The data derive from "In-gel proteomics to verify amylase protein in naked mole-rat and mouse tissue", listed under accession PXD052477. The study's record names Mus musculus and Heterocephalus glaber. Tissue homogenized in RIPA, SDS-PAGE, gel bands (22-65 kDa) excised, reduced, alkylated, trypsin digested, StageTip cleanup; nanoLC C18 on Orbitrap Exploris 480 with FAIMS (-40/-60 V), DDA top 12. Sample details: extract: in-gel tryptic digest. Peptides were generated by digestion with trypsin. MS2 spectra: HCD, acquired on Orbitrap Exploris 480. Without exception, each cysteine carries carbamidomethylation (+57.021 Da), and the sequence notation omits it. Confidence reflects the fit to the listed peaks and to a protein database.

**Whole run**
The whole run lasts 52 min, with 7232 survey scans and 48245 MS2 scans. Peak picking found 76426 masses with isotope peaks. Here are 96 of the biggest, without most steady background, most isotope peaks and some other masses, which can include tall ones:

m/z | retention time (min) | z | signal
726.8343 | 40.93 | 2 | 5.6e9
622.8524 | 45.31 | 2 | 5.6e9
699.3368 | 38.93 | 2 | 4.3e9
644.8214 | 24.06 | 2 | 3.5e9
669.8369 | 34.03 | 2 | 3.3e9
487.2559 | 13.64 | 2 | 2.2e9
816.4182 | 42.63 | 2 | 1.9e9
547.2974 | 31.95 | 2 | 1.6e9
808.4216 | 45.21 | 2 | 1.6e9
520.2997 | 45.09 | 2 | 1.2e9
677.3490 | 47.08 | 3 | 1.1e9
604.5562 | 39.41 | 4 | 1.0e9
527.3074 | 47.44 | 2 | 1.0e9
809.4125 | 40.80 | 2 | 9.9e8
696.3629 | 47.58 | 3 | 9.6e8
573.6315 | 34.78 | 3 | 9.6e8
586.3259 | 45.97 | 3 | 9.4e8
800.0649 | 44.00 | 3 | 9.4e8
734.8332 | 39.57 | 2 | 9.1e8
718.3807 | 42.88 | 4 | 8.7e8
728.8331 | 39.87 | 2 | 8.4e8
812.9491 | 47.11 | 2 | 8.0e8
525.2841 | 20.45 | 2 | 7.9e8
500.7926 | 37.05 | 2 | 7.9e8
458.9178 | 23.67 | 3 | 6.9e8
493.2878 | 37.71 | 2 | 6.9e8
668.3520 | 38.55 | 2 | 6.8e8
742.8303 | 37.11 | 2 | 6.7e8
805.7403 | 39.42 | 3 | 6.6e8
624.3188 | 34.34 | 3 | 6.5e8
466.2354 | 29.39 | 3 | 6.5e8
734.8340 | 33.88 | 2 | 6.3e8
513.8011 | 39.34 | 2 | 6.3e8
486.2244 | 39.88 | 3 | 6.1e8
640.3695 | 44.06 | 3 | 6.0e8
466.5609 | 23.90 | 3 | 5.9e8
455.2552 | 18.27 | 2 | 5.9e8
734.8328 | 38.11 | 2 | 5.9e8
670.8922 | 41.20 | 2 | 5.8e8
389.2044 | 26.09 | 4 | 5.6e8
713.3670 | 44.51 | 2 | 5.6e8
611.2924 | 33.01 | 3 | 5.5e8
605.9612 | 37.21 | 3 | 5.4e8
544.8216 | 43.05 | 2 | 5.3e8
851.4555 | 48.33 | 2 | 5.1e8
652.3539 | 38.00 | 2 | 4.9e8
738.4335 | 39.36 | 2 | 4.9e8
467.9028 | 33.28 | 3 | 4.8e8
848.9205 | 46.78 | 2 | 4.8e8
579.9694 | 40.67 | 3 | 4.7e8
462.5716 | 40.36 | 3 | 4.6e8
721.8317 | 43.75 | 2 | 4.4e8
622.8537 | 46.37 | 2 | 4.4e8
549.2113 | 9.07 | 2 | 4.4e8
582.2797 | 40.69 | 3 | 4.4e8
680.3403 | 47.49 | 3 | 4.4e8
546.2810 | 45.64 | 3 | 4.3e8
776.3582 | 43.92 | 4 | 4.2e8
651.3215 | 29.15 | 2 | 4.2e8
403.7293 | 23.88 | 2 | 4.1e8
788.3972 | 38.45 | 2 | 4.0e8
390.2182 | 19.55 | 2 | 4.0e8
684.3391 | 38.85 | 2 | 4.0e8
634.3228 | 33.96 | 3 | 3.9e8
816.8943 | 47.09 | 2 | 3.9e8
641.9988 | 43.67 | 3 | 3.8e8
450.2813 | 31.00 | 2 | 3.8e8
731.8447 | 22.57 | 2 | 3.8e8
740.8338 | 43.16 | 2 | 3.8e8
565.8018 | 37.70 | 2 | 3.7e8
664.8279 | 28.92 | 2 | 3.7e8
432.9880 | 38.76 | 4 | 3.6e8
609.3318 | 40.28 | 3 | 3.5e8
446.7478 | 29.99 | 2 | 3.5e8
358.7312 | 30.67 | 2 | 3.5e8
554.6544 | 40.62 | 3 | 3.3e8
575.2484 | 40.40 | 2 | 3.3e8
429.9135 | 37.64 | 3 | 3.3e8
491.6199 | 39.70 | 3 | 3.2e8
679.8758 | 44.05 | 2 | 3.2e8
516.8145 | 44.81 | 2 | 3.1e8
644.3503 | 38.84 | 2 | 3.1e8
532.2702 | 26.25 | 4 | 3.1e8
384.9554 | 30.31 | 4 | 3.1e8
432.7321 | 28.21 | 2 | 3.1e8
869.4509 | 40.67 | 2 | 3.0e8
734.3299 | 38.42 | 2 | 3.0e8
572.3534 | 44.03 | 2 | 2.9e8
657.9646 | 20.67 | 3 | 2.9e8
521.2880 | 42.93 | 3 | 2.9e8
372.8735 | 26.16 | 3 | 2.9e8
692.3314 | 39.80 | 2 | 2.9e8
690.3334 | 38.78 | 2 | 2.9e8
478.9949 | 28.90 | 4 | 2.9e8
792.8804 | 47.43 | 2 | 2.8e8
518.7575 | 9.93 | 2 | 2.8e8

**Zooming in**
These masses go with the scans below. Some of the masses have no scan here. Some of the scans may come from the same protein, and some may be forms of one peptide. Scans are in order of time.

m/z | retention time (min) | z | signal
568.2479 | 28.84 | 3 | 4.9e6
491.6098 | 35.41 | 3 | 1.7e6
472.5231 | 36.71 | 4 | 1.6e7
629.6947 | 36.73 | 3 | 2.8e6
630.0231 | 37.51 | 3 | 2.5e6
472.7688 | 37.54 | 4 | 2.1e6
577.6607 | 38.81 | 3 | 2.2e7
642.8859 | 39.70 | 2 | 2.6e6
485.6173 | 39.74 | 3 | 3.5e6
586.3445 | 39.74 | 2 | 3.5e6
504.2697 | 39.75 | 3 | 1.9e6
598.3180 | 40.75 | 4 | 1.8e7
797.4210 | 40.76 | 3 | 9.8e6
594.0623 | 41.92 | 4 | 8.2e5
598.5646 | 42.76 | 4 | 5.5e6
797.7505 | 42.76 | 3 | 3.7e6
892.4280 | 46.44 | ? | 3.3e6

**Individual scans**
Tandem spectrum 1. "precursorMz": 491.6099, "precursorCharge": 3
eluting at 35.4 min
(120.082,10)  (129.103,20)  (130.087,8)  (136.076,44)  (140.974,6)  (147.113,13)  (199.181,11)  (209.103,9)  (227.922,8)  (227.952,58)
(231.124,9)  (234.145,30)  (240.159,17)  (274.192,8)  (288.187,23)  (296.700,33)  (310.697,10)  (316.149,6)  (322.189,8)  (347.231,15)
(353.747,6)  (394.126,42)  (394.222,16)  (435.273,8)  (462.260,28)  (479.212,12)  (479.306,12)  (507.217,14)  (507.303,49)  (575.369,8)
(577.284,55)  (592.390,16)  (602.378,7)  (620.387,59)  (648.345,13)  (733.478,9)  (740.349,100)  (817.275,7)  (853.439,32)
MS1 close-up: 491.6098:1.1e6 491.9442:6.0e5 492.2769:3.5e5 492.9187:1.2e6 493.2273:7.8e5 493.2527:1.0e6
Proposed sequence: GKHALIIYDDLSK
Certainty: very high
From: ATP synthase F(1) complex subunit alpha, mitochondrial (Atp5f1a, Q03265, Mus musculus)
Explained peaks: 147.113: y(1), 234.145: y(2), 347.231: y(3), 462.260: y(4), 577.284: y(5), 740.349: y(6), 853.439: y(7), 394.222: b(4), 507.303: b(5), 620.387: b(6), 310.697: b(6)^2, 733.478: b(7), 129.103: y(1)-H2O, 130.087: y(1)-NH3, 602.378: b(6)-H2O, 209.103: int. HA, 316.149: int. DLS, 322.189: int. HAL, 394.126: int. YDD, 435.273: int. HALI, 136.076: immonium Y

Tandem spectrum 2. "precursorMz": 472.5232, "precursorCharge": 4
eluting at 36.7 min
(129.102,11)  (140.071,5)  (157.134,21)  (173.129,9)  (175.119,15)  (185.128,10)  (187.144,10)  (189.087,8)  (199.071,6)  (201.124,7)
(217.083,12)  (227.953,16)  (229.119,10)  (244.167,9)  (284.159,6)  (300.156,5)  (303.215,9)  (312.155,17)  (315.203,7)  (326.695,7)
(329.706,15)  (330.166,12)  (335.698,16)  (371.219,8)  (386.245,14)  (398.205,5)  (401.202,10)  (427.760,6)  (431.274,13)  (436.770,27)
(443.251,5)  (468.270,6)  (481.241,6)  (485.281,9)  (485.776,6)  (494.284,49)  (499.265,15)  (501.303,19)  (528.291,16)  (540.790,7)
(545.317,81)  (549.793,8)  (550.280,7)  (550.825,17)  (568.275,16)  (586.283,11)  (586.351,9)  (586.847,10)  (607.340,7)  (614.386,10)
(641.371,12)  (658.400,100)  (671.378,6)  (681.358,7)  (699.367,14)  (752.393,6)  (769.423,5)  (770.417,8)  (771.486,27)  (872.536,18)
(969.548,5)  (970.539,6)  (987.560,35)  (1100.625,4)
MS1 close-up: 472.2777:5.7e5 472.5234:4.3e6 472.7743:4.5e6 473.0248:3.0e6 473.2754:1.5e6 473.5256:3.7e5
Proposed sequence: QTGKTSIAIDTIINQKR
Certainty: very high
From: ATP synthase F(1) complex subunit alpha, mitochondrial (Atp5f1a, Q03265, Mus musculus)
Explained peaks: 175.119: y(1), 303.215: y(2), 431.274: y(3), 545.317: y(4), 658.400: y(5), 329.706: y(5)^2, 771.486: y(6), 386.245: y(6)^2, 872.536: y(7), 436.770: y(7)^2, 987.560: y(8), 494.284: y(8)^2, 550.825: y(9)^2, 528.291: y(4)-NH3, 641.371: y(5)-NH3, 969.548: y(8)-H2O, 970.539: y(8)-NH3, 485.281: y(8)-H2O^2, 485.776: y(8)-NH3^2, 398.205: b(4)-NH3, 586.283: b(6)-NH3, 699.367: b(7)-NH3, 769.423: b(8)-H2O, 499.265: b(10)-H2O^2, 549.793: b(11)-H2O^2, 550.280: b(11)-NH3^2, 468.270: p-NH3^4, 157.134: int. IA-CO, 173.129: int. SI-CO, 185.128: int. IA, 189.087: int. TS, 201.124: int. SI, 229.119: int. ID, 300.156: int. AID, 401.202: int. AIDT
Apparently also in the isolation window: ESLLSVAPK, 2+, precursor 472.28. Ions: 217.083: b(2), 244.167: y(2), 315.203: y(3), 330.166: b(3), 443.251: b(4), 501.303: y(5), 614.386: y(6)

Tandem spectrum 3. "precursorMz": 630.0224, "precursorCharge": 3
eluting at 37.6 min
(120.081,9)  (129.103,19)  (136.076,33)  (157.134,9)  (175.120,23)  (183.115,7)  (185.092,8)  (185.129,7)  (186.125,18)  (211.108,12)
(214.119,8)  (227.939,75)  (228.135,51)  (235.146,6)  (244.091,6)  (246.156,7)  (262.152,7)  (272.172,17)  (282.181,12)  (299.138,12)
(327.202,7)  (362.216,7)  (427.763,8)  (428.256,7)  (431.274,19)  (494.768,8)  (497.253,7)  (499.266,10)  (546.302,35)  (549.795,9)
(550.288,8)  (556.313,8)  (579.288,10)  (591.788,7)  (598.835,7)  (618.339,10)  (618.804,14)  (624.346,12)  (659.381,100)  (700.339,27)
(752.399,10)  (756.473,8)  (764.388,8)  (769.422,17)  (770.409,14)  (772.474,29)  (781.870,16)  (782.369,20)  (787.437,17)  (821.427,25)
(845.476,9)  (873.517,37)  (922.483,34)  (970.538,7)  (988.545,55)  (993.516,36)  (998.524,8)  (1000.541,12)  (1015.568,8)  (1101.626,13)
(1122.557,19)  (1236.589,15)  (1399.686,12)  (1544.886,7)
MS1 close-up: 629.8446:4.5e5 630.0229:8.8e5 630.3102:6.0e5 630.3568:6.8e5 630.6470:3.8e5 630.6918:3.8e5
Compared with scan 2, this peptide measures about 0.98 Da heavier. The peaks in common include that scan's y(1) and y(3). Moved by the same mass: scan 2's y(4) to 546.302, y(5) to 659.381, y(6) to 772.474, y(7) to 873.517, y(8) to 988.545.
Proposed sequence: QTGKTSIAIDTIIN(deam)QKR
Certainty: very high
From: ATP synthase F(1) complex subunit alpha, mitochondrial (Atp5f1a, Q03265, Mus musculus)
Explained peaks: 175.120: y(1), 431.274: y(3), 546.302: y(4), 659.381: y(5), 772.474: y(6), 873.517: y(7), 988.545: y(8), 494.768: y(8)^2, 1101.626: y(9), 787.437: b(8), 428.256: y(7)-H2O^2, 970.538: y(8)-H2O, 769.422: b(8)-H2O, 770.409: b(8)-NH3, 998.524: b(10)-NH3, 499.266: b(10)-H2O^2, 549.795: b(11)-H2O^2, 550.288: b(11)-NH3^2, 624.346: p-NH3^3

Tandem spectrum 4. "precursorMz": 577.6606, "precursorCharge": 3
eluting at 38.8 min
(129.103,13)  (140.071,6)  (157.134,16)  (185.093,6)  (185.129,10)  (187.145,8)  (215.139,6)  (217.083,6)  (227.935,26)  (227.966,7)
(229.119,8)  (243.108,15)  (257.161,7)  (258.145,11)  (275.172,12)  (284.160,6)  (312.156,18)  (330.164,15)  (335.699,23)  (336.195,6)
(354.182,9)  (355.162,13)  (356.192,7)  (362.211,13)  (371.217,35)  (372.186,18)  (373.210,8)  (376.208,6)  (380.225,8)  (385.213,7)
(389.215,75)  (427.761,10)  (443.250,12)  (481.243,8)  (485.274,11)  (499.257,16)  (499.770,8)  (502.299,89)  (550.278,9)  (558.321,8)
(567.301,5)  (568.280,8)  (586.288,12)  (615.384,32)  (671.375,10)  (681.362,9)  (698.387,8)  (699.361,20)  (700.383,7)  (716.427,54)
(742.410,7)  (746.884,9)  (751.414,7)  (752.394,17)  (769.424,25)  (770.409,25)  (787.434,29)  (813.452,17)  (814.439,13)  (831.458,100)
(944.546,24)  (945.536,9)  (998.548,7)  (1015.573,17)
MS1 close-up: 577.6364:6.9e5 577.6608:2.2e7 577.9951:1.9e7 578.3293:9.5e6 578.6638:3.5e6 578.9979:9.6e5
Compared with scan 2, the neutral mass is about 156.10 Da lighter. Shifted by that mass: that scan's y(3) to 275.172 (y(2) here), y(4) to 389.215 (y(3) here), y(5) to 502.299 (y(4) here), y(6) to 615.384 (y(5) here), y(7) to 716.427 (y(6) here).
Proposed sequence: QTGKTSIAIDTIINQK
Certainty: very high
From: ATP synthase F(1) complex subunit alpha, mitochondrial (Atp5f1a, Q03265, Mus musculus)
Explained peaks: 275.172: y(2), 389.215: y(3), 502.299: y(4), 615.384: y(5), 716.427: y(6), 831.458: y(7), 944.546: y(8), 1015.573: y(9), 787.434: b(8), 129.103: y(1)-H2O, 257.161: y(2)-H2O, 258.145: y(2)-NH3, 372.186: y(3)-NH3, 485.274: y(4)-NH3, 813.452: y(7)-H2O, 998.548: y(9)-NH3, 586.288: b(6)-NH3, 698.387: b(7)-H2O, 699.361: b(7)-NH3, 769.424: b(8)-H2O, 770.409: b(8)-NH3, 385.213: b(8)-H2O^2, 157.134: int. IA-CO, 185.129: int. IA, 187.145: int. TI-CO, 215.139: int. TI, 217.083: int. DT, 229.119: int. ID, 243.108: int. NQ, 312.156: int. IDT-H2O, 330.164: int. IDT, 356.192: int. INQ, 373.210: int. TSIA, 443.250: int. IDTI

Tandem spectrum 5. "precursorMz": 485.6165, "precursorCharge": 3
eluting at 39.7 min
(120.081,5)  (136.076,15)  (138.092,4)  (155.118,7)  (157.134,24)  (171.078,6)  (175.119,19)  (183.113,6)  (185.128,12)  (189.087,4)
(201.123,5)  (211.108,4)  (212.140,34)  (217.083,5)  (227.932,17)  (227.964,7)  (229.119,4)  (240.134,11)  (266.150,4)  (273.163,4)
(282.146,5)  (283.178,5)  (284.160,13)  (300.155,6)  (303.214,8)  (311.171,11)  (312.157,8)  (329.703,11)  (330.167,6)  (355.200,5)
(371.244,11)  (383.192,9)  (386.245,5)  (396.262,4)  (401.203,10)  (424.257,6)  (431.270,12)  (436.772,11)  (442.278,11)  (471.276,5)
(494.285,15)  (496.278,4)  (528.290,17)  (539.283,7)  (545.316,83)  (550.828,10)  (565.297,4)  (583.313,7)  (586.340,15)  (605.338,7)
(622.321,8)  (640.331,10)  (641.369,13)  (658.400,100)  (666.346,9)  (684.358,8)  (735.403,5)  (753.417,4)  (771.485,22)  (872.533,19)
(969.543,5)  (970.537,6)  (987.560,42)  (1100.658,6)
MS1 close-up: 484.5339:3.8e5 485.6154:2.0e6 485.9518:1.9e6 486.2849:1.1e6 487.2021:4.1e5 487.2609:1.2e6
Against scan 2, this peptide measures about 432.24 Da lighter. The peaks in common include that scan's y(5)^2, y(6), y(6)^2, y(7), y(7)^2, y(8), y(8)^2 and y(9)^2.
Proposed sequence: T(-h2o)SIAIDTIINQKR
Certainty: low
Other possibilities: TS(-h2o)IAIDTIINQKR (very low)
These differ only in where the modification sits.
From: ATP synthase F(1) complex subunit alpha, mitochondrial (Atp5f1a, Q03265, Mus musculus)
Explained peaks (best match): 175.119: y(1), 303.214: y(2), 431.270: y(3), 545.316: y(4), 273.163: y(4)^2, 658.400: y(5), 329.703: y(5)^2, 771.485: y(6), 386.245: y(6)^2, 872.533: y(7), 436.772: y(7)^2, 987.560: y(8), 494.285: y(8)^2, 1100.658: y(9), 550.828: y(9)^2, 586.340: y(10)^2, 171.078: b(2), 284.160: b(3), 355.200: b(4), 583.313: b(6), 684.358: b(7), 528.290: y(4)-NH3, 641.369: y(5)-NH3, 969.543: y(8)-H2O, 970.537: y(8)-NH3, 266.150: b(3)-H2O, 565.297: b(6)-H2O, 666.346: b(7)-H2O, 157.134: int. IA-CO, 183.113: int. SI-H2O, 185.128: int. IA, 189.087: int. DT-CO, 201.123: int. SI, 217.083: int. DT, 229.119: int. ID, 300.155: int. AID, 312.157: int. IDT-H2O, 330.167: int. IDT, 401.203: int. AIDT

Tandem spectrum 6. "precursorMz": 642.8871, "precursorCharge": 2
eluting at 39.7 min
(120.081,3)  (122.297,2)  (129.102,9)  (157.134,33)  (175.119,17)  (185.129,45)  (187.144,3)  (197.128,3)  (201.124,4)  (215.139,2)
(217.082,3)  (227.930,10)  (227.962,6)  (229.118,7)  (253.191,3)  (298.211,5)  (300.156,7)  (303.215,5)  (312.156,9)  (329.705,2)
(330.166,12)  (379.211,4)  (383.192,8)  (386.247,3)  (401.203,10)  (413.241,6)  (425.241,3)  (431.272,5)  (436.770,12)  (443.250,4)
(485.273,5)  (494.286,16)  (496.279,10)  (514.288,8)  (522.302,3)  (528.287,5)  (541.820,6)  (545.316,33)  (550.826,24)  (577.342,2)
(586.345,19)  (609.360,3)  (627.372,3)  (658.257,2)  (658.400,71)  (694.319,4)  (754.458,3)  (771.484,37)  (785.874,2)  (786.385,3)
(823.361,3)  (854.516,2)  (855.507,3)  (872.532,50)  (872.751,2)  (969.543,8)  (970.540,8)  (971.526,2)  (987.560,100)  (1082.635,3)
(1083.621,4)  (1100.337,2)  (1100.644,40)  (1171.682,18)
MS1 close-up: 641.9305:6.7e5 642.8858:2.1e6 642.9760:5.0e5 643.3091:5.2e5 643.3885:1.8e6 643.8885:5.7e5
Relative to scan 2, the neutral mass is about 602.30 Da lighter. Recurring here: that scan's y(5)^2, y(6), y(6)^2, y(7), y(7)^2, y(8), y(8)^2 and y(9)^2.
Proposed sequence: IAIDTIINQKR
Certainty: very high
From: ATP synthase F(1) complex subunit alpha, mitochondrial (Atp5f1a, Q03265, Mus musculus)
Explained peaks: 175.119: y(1), 303.215: y(2), 431.272: y(3), 545.316: y(4), 658.400: y(5), 329.705: y(5)^2, 771.484: y(6), 386.247: y(6)^2, 872.532: y(7), 436.770: y(7)^2, 987.560: y(8), 494.286: y(8)^2, 1100.644: y(9), 550.826: y(9)^2, 1171.682: y(10), 586.345: y(10)^2, 185.129: b(2), 298.211: b(3), 413.241: b(4), 514.288: b(5), 627.372: b(6), 528.287: y(4)-NH3, 754.458: y(6)-NH3, 854.516: y(7)-H2O, 855.507: y(7)-NH3, 969.543: y(8)-H2O, 970.540: y(8)-NH3, 485.273: y(8)-H2O^2, 1082.635: y(9)-H2O, 1083.621: y(9)-NH3, 541.820: y(9)-H2O^2, 577.342: y(10)-H2O^2, 496.279: b(5)-H2O, 609.360: b(6)-H2O, 157.134: a(2), 187.144: int. TI-CO, 197.128: int. TI-H2O, 201.124: int. ID-CO, 215.139: int. TI, 217.082: int. DT, 229.118: int. ID, 300.156: int. AID, 312.156: int. IDT-H2O, 330.166: int. IDT, 401.203: int. AIDT, 443.250: int. IDTI

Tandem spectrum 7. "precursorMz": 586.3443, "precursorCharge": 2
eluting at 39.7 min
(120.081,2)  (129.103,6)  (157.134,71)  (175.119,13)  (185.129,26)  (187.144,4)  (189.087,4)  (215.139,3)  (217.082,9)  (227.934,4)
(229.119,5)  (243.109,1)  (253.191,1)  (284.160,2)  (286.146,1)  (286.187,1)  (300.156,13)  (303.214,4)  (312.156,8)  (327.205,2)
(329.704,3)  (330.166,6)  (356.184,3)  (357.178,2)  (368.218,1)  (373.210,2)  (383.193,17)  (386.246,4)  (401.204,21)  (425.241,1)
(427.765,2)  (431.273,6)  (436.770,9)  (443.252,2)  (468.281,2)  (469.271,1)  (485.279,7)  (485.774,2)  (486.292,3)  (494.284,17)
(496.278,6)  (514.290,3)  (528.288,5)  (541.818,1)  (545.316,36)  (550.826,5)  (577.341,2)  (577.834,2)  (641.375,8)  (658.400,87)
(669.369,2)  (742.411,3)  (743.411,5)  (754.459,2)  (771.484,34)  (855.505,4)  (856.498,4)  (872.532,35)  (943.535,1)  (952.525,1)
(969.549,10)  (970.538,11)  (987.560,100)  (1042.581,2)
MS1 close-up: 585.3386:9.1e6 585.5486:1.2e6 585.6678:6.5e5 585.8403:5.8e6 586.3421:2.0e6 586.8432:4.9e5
Compared with scan 6, this peptide measures about 113.09 Da lighter. The peaks in common include that scan's y(5)^2, y(6), y(6)^2, y(7), y(7)^2, y(8), y(8)^2 and y(9)^2. Shifted by that mass: that scan's b(3) to 185.129 (b(2) here), b(4) to 300.156 (b(3) here), b(5) to 401.204 (b(4) here), b(6) to 514.290 (b(5) here).
Proposed sequence: AIDTIINQKR
Certainty: very high
From: ATP synthase F(1) complex subunit alpha, mitochondrial (Atp5f1a, Q03265, Mus musculus)
Explained peaks: 175.119: y(1), 303.214: y(2), 431.273: y(3), 545.316: y(4), 658.400: y(5), 329.704: y(5)^2, 771.484: y(6), 386.246: y(6)^2, 872.532: y(7), 436.770: y(7)^2, 987.560: y(8), 494.284: y(8)^2, 550.826: y(9)^2, 185.129: b(2), 300.156: b(3), 401.204: b(4), 514.290: b(5), 286.187: y(2)-NH3, 528.288: y(4)-NH3, 641.375: y(5)-NH3, 754.459: y(6)-NH3, 855.505: y(7)-NH3, 427.765: y(7)-H2O^2, 969.549: y(8)-H2O, 970.538: y(8)-NH3, 485.279: y(8)-H2O^2, 485.774: y(8)-NH3^2, 541.818: y(9)-H2O^2, 383.193: b(4)-H2O, 496.278: b(5)-H2O, 157.134: a(2), 373.210: a(4), 486.292: a(5), 577.341: p-H2O^2, 577.834: p-NH3^2, 187.144: int. TI-CO, 189.087: int. DT-CO, 215.139: int. TI, 217.082: int. DT, 229.119: int. ID, 243.109: int. NQ, 312.156: int. IDT-H2O, 330.166: int. IDT, 443.252: int. IDTI

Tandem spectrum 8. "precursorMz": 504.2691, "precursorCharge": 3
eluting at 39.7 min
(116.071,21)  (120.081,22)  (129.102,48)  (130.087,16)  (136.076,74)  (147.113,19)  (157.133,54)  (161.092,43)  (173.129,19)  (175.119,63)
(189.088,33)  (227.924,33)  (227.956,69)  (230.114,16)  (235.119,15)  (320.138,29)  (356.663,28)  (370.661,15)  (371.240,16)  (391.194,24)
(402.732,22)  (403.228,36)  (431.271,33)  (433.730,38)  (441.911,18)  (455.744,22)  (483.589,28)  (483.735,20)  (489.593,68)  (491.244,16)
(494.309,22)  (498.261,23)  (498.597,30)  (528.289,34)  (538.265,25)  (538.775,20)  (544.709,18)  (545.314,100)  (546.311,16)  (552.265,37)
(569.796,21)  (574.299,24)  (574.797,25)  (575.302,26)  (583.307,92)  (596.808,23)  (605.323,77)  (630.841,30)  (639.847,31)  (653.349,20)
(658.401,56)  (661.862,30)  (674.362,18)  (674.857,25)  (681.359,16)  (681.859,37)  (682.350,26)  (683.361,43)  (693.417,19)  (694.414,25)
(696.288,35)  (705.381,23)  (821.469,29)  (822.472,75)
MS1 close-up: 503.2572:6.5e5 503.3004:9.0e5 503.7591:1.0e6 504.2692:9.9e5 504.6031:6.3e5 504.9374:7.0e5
Compared with scan 6, this peptide measures about 226.03 Da heavier. Shared peaks include that scan's y(1), y(3), y(4) and y(5).
Proposed sequence: TSIAIDTIINQKR + a calcium ion in place of two protons (+37.947 Da) (site open)
Certainty: high
From: ATP synthase F(1) complex subunit alpha, mitochondrial (Atp5f1a, Q03265, Mus musculus)
Explained peaks: 175.119: y(1), 431.271: y(3), 545.314: y(4), 658.401: y(5), 569.796: y(9)^2, 605.323: y(10)^2, 661.862: y(11)^2, 705.381: y(12)^2, 189.088: b(2), 528.289: y(4)-NH3, 596.808: y(10)-NH3^2, 653.349: y(11)-NH3^2, 161.092: a(2), 498.261: p-H2O^3, 498.597: p-NH3^3

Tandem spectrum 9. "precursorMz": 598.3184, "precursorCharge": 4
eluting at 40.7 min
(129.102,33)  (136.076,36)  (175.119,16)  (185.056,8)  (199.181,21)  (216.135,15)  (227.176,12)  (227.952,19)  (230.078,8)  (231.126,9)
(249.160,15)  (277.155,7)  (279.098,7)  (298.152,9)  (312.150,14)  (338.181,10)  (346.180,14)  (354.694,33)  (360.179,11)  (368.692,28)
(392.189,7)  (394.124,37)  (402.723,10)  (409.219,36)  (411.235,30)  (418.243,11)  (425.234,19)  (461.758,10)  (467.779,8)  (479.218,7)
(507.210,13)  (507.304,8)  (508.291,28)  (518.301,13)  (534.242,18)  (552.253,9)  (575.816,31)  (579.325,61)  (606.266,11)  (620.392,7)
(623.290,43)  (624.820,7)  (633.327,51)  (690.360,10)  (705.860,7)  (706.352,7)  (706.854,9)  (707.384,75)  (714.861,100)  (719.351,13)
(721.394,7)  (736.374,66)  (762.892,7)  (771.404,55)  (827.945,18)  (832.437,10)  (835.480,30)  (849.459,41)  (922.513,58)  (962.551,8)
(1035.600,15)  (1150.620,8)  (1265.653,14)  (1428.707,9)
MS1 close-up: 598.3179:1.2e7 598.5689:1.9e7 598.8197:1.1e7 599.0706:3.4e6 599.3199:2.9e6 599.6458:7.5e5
Proposed sequence: DNGKHALIIYDDLSKQAVAYR
Certainty: very high
From: ATP synthase F(1) complex subunit alpha, mitochondrial (Atp5f1a, Q03265, Mus musculus)
Explained peaks: 175.119: y(1), 338.181: y(2), 409.219: y(3), 508.291: y(4), 579.325: y(5), 707.384: y(6), 835.480: y(7), 418.243: y(7)^2, 922.513: y(8), 461.758: y(8)^2, 1035.600: y(9), 518.301: y(9)^2, 1150.620: y(10), 575.816: y(10)^2, 1265.653: y(11), 633.327: y(11)^2, 1428.707: y(12), 714.861: y(12)^2, 771.404: y(13)^2, 827.945: y(14)^2, 230.078: b(2), 552.253: b(5), 623.290: b(6), 312.150: b(6)^2, 736.374: b(7), 368.692: b(7)^2, 849.459: b(8), 425.234: b(8)^2, 962.551: b(9), 392.189: y(3)-NH3, 690.360: y(6)-NH3, 624.820: y(11)-NH3^2, 705.860: y(12)-H2O^2, 706.352: y(12)-NH3^2, 762.892: y(13)-NH3^2, 534.242: b(5)-H2O, 606.266: b(6)-NH3, 719.351: b(7)-NH3, 360.179: b(7)-NH3^2, 832.437: b(8)-NH3, 199.181: int. LI-CO, 216.135: int. SK, 227.176: int. LI, 249.160: int. IY-CO, 277.155: int. IY, 279.098: int. YD, 394.124: int. YDD, 507.210: int. IYDD, 136.076: immonium Y, 706.854: y(12)-NH3^2 13C

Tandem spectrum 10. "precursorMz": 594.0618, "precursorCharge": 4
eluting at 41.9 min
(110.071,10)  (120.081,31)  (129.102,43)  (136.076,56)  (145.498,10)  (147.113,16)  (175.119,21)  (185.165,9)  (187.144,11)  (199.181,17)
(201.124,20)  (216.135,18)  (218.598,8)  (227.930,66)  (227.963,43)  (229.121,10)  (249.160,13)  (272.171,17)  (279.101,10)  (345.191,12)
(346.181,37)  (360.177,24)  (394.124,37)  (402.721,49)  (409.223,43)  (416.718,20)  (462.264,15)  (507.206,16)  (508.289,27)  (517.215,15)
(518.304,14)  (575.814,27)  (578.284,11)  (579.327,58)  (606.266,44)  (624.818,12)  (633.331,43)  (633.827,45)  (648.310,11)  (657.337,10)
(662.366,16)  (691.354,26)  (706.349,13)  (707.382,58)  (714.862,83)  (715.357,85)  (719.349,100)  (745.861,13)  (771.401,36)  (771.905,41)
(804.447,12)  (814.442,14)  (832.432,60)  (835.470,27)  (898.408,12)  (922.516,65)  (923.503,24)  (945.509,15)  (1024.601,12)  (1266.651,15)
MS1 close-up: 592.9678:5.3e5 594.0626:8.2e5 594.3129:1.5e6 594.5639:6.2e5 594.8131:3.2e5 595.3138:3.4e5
Relative to scan 9, this peptide measures about 17.03 Da lighter. Recurring here: scan 9's y(6), y(7), y(8), y(9)^2, y(10)^2, y(11)^2, y(12)^2 and y(13)^2. Moved by the same mass, divided by the ion's charge: that scan's b(6) to 606.266, b(7) to 719.349, b(7)^2 to 360.177, b(8) to 832.432, b(8)^2 to 416.718.
Proposed sequence: DN(-nh3)GKHALIIYDDLSKQAVAYR
Certainty: moderate
From: ATP synthase F(1) complex subunit alpha, mitochondrial (Atp5f1a, Q03265, Mus musculus), if the peptide is right
Explained peaks: 175.119: y(1), 409.223: y(3), 508.289: y(4), 579.327: y(5), 707.382: y(6), 835.470: y(7), 922.516: y(8), 518.304: y(9)^2, 575.814: y(10)^2, 633.331: y(11)^2, 714.862: y(12)^2, 771.401: y(13)^2, 606.266: b(6), 719.349: b(7), 360.177: b(7)^2, 832.432: b(8), 416.718: b(8)^2, 945.509: b(9), 624.818: y(11)-NH3^2, 706.349: y(12)-NH3^2, 517.215: b(5)-H2O, 691.354: a(7), 201.124: int. LS, 216.135: int. SK, 229.121: int. DL, 394.124: int. YDD, 110.071: immonium H, 136.076: immonium Y, 633.827: y(11)^2 13C, 715.357: y(12)^2 13C, 771.905: y(13)^2 13C

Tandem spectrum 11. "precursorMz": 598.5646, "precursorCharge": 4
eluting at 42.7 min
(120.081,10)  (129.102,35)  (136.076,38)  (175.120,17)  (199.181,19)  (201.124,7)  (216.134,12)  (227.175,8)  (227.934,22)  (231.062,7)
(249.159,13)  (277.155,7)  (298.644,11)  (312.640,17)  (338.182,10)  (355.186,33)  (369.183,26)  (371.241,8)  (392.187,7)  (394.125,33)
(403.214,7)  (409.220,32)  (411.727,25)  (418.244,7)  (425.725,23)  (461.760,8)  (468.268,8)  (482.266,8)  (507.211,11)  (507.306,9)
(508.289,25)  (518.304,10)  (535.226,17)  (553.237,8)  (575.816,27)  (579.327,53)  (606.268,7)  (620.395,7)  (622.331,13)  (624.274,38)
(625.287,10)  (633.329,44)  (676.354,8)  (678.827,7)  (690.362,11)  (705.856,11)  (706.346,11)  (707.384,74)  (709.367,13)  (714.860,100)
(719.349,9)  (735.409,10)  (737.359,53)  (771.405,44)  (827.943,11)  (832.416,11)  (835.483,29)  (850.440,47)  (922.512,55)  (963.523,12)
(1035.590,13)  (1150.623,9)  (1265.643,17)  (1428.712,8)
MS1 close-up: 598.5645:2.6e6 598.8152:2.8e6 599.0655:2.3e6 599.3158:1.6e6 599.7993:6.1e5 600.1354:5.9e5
Compared with scan 9, this peptide measures about 0.98 Da heavier. The peaks in common include that scan's y(10), y(10)^2, y(11), y(11)^2, y(12), y(12)^2, y(13)^2 and y(14)^2. Shifted by that mass, divided by the ion's charge: that scan's b(2) to 231.062, b(5) to 553.237, b(6) to 624.274, b(6)^2 to 312.640, b(7) to 737.359.
Proposed sequence: DN(deam)GKHALIIYDDLSKQAVAYR
Certainty: very high
From: ATP synthase F(1) complex subunit alpha, mitochondrial (Atp5f1a, Q03265, Mus musculus)
Explained peaks: 175.120: y(1), 338.182: y(2), 409.220: y(3), 508.289: y(4), 579.327: y(5), 707.384: y(6), 835.483: y(7), 418.244: y(7)^2, 922.512: y(8), 461.760: y(8)^2, 1035.590: y(9), 518.304: y(9)^2, 1150.623: y(10), 575.816: y(10)^2, 1265.643: y(11), 633.329: y(11)^2, 1428.712: y(12), 714.860: y(12)^2, 771.405: y(13)^2, 827.943: y(14)^2, 231.062: b(2), 553.237: b(5), 624.274: b(6), 312.640: b(6)^2, 737.359: b(7), 369.183: b(7)^2, 850.440: b(8), 425.725: b(8)^2, 963.523: b(9), 482.266: b(9)^2, 678.827: b(12)^2, 690.362: y(6)-NH3, 705.856: y(12)-H2O^2, 706.346: y(12)-NH3^2, 535.226: b(5)-H2O, 606.268: b(6)-H2O, 719.349: b(7)-H2O, 709.367: a(7), 199.181: int. LI-CO, 201.124: int. LS, 216.134: int. SK, 227.175: int. LI, 249.159: int. IY-CO, 277.155: int. IY, 394.125: int. YDD, 507.211: int. IYDD, 136.076: immonium Y

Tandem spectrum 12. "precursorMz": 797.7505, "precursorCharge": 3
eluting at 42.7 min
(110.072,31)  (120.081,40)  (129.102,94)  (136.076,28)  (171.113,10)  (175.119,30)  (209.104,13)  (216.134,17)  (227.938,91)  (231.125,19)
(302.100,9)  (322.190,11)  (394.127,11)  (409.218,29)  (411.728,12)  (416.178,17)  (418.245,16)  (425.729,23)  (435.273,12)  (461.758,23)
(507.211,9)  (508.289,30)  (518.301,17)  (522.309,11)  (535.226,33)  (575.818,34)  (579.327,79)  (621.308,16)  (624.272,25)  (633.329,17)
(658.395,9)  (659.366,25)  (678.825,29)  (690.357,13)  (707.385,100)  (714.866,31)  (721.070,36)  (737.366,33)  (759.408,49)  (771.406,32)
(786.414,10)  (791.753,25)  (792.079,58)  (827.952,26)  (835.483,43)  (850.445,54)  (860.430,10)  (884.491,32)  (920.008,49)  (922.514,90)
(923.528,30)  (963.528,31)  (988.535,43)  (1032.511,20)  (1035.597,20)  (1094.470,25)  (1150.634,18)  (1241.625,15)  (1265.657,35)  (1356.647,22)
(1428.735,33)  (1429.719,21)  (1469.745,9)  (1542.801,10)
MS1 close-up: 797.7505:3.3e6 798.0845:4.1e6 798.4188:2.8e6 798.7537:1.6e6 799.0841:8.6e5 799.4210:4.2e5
Same neutral mass as scan 11, at another charge and at about the same time. Shared peaks include that scan's y(10), y(10)^2, y(11), y(11)^2, y(12), y(12)^2, y(13)^2 and y(14)^2.
Proposed sequence: DN(deam)GKHALIIYDDLSKQAVAYR
Certainty: high
From: ATP synthase F(1) complex subunit alpha, mitochondrial (Atp5f1a, Q03265, Mus musculus)
Explained peaks: 175.119: y(1), 409.218: y(3), 508.289: y(4), 579.327: y(5), 707.385: y(6), 835.483: y(7), 418.245: y(7)^2, 922.514: y(8), 461.758: y(8)^2, 1035.597: y(9), 518.301: y(9)^2, 1150.634: y(10), 575.818: y(10)^2, 1265.657: y(11), 633.329: y(11)^2, 1428.735: y(12), 714.866: y(12)^2, 771.406: y(13)^2, 827.952: y(14)^2, 884.491: y(15)^2, 920.008: y(16)^2, 988.535: y(17)^2, 721.070: y(19)^3, 759.408: y(20)^3, 416.178: b(4), 624.272: b(6), 737.366: b(7), 850.445: b(8), 425.729: b(8)^2, 963.528: b(9), 1241.625: b(11), 621.308: b(11)^2, 1356.647: b(12), 678.825: b(12)^2, 1469.745: b(13), 690.357: y(6)-NH3, 535.226: b(5)-H2O, 791.753: p-H2O^3, 792.079: p-NH3^3, 171.113: int. AV, 209.104: int. HA, 216.134: int. SK, 322.190: int. HAL, 394.127: int. YDD, 435.273: int. HALI, 507.211: int. IYDD, 110.072: immonium H, 136.076: immonium Y

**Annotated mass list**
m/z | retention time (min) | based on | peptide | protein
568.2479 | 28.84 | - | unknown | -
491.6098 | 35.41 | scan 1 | GKHALIIYDDLSK | Atp5f1a
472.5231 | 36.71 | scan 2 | QTGKTSIAIDTIINQKR | Atp5f1a
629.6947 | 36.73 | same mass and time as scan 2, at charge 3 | QTGKTSIAIDTIINQKR | Atp5f1a
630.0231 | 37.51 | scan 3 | QTGKTSIAIDTIIN(deam)QKR | Atp5f1a
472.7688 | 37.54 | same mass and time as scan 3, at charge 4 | QTGKTSIAIDTIIN(deam)QKR | Atp5f1a
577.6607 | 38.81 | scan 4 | QTGKTSIAIDTIINQK | Atp5f1a
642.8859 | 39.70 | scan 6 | IAIDTIINQKR | Atp5f1a
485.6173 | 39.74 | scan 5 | T(-h2o)SIAIDTIINQKR (site uncertain) | Atp5f1a
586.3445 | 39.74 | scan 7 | AIDTIINQKR | Atp5f1a
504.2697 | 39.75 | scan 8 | TSIAIDTIINQKR with a calcium ion in place of two protons (+37.947 Da) (unlocalised) | Atp5f1a
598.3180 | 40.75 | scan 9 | DNGKHALIIYDDLSKQAVAYR | Atp5f1a
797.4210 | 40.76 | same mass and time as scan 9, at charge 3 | DNGKHALIIYDDLSKQAVAYR | Atp5f1a
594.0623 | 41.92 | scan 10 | DN(-nh3)GKHALIIYDDLSKQAVAYR (uncertain) | Atp5f1a, if the peptide is right
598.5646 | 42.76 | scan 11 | DN(deam)GKHALIIYDDLSKQAVAYR | Atp5f1a
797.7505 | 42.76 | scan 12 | DN(deam)GKHALIIYDDLSKQAVAYR | Atp5f1a
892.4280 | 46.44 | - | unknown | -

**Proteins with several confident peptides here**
- Scans 1, 2, 3, 4, 5, 6, 7, 8, 9, 11 and 12: 7 peptides of ATP synthase F(1) complex subunit alpha, mitochondrial (Atp5f1a, Q03265, Mus musculus). These scans cover residues 215-231 and 302-322 of its 553 residues. Scan 10 may belong here too.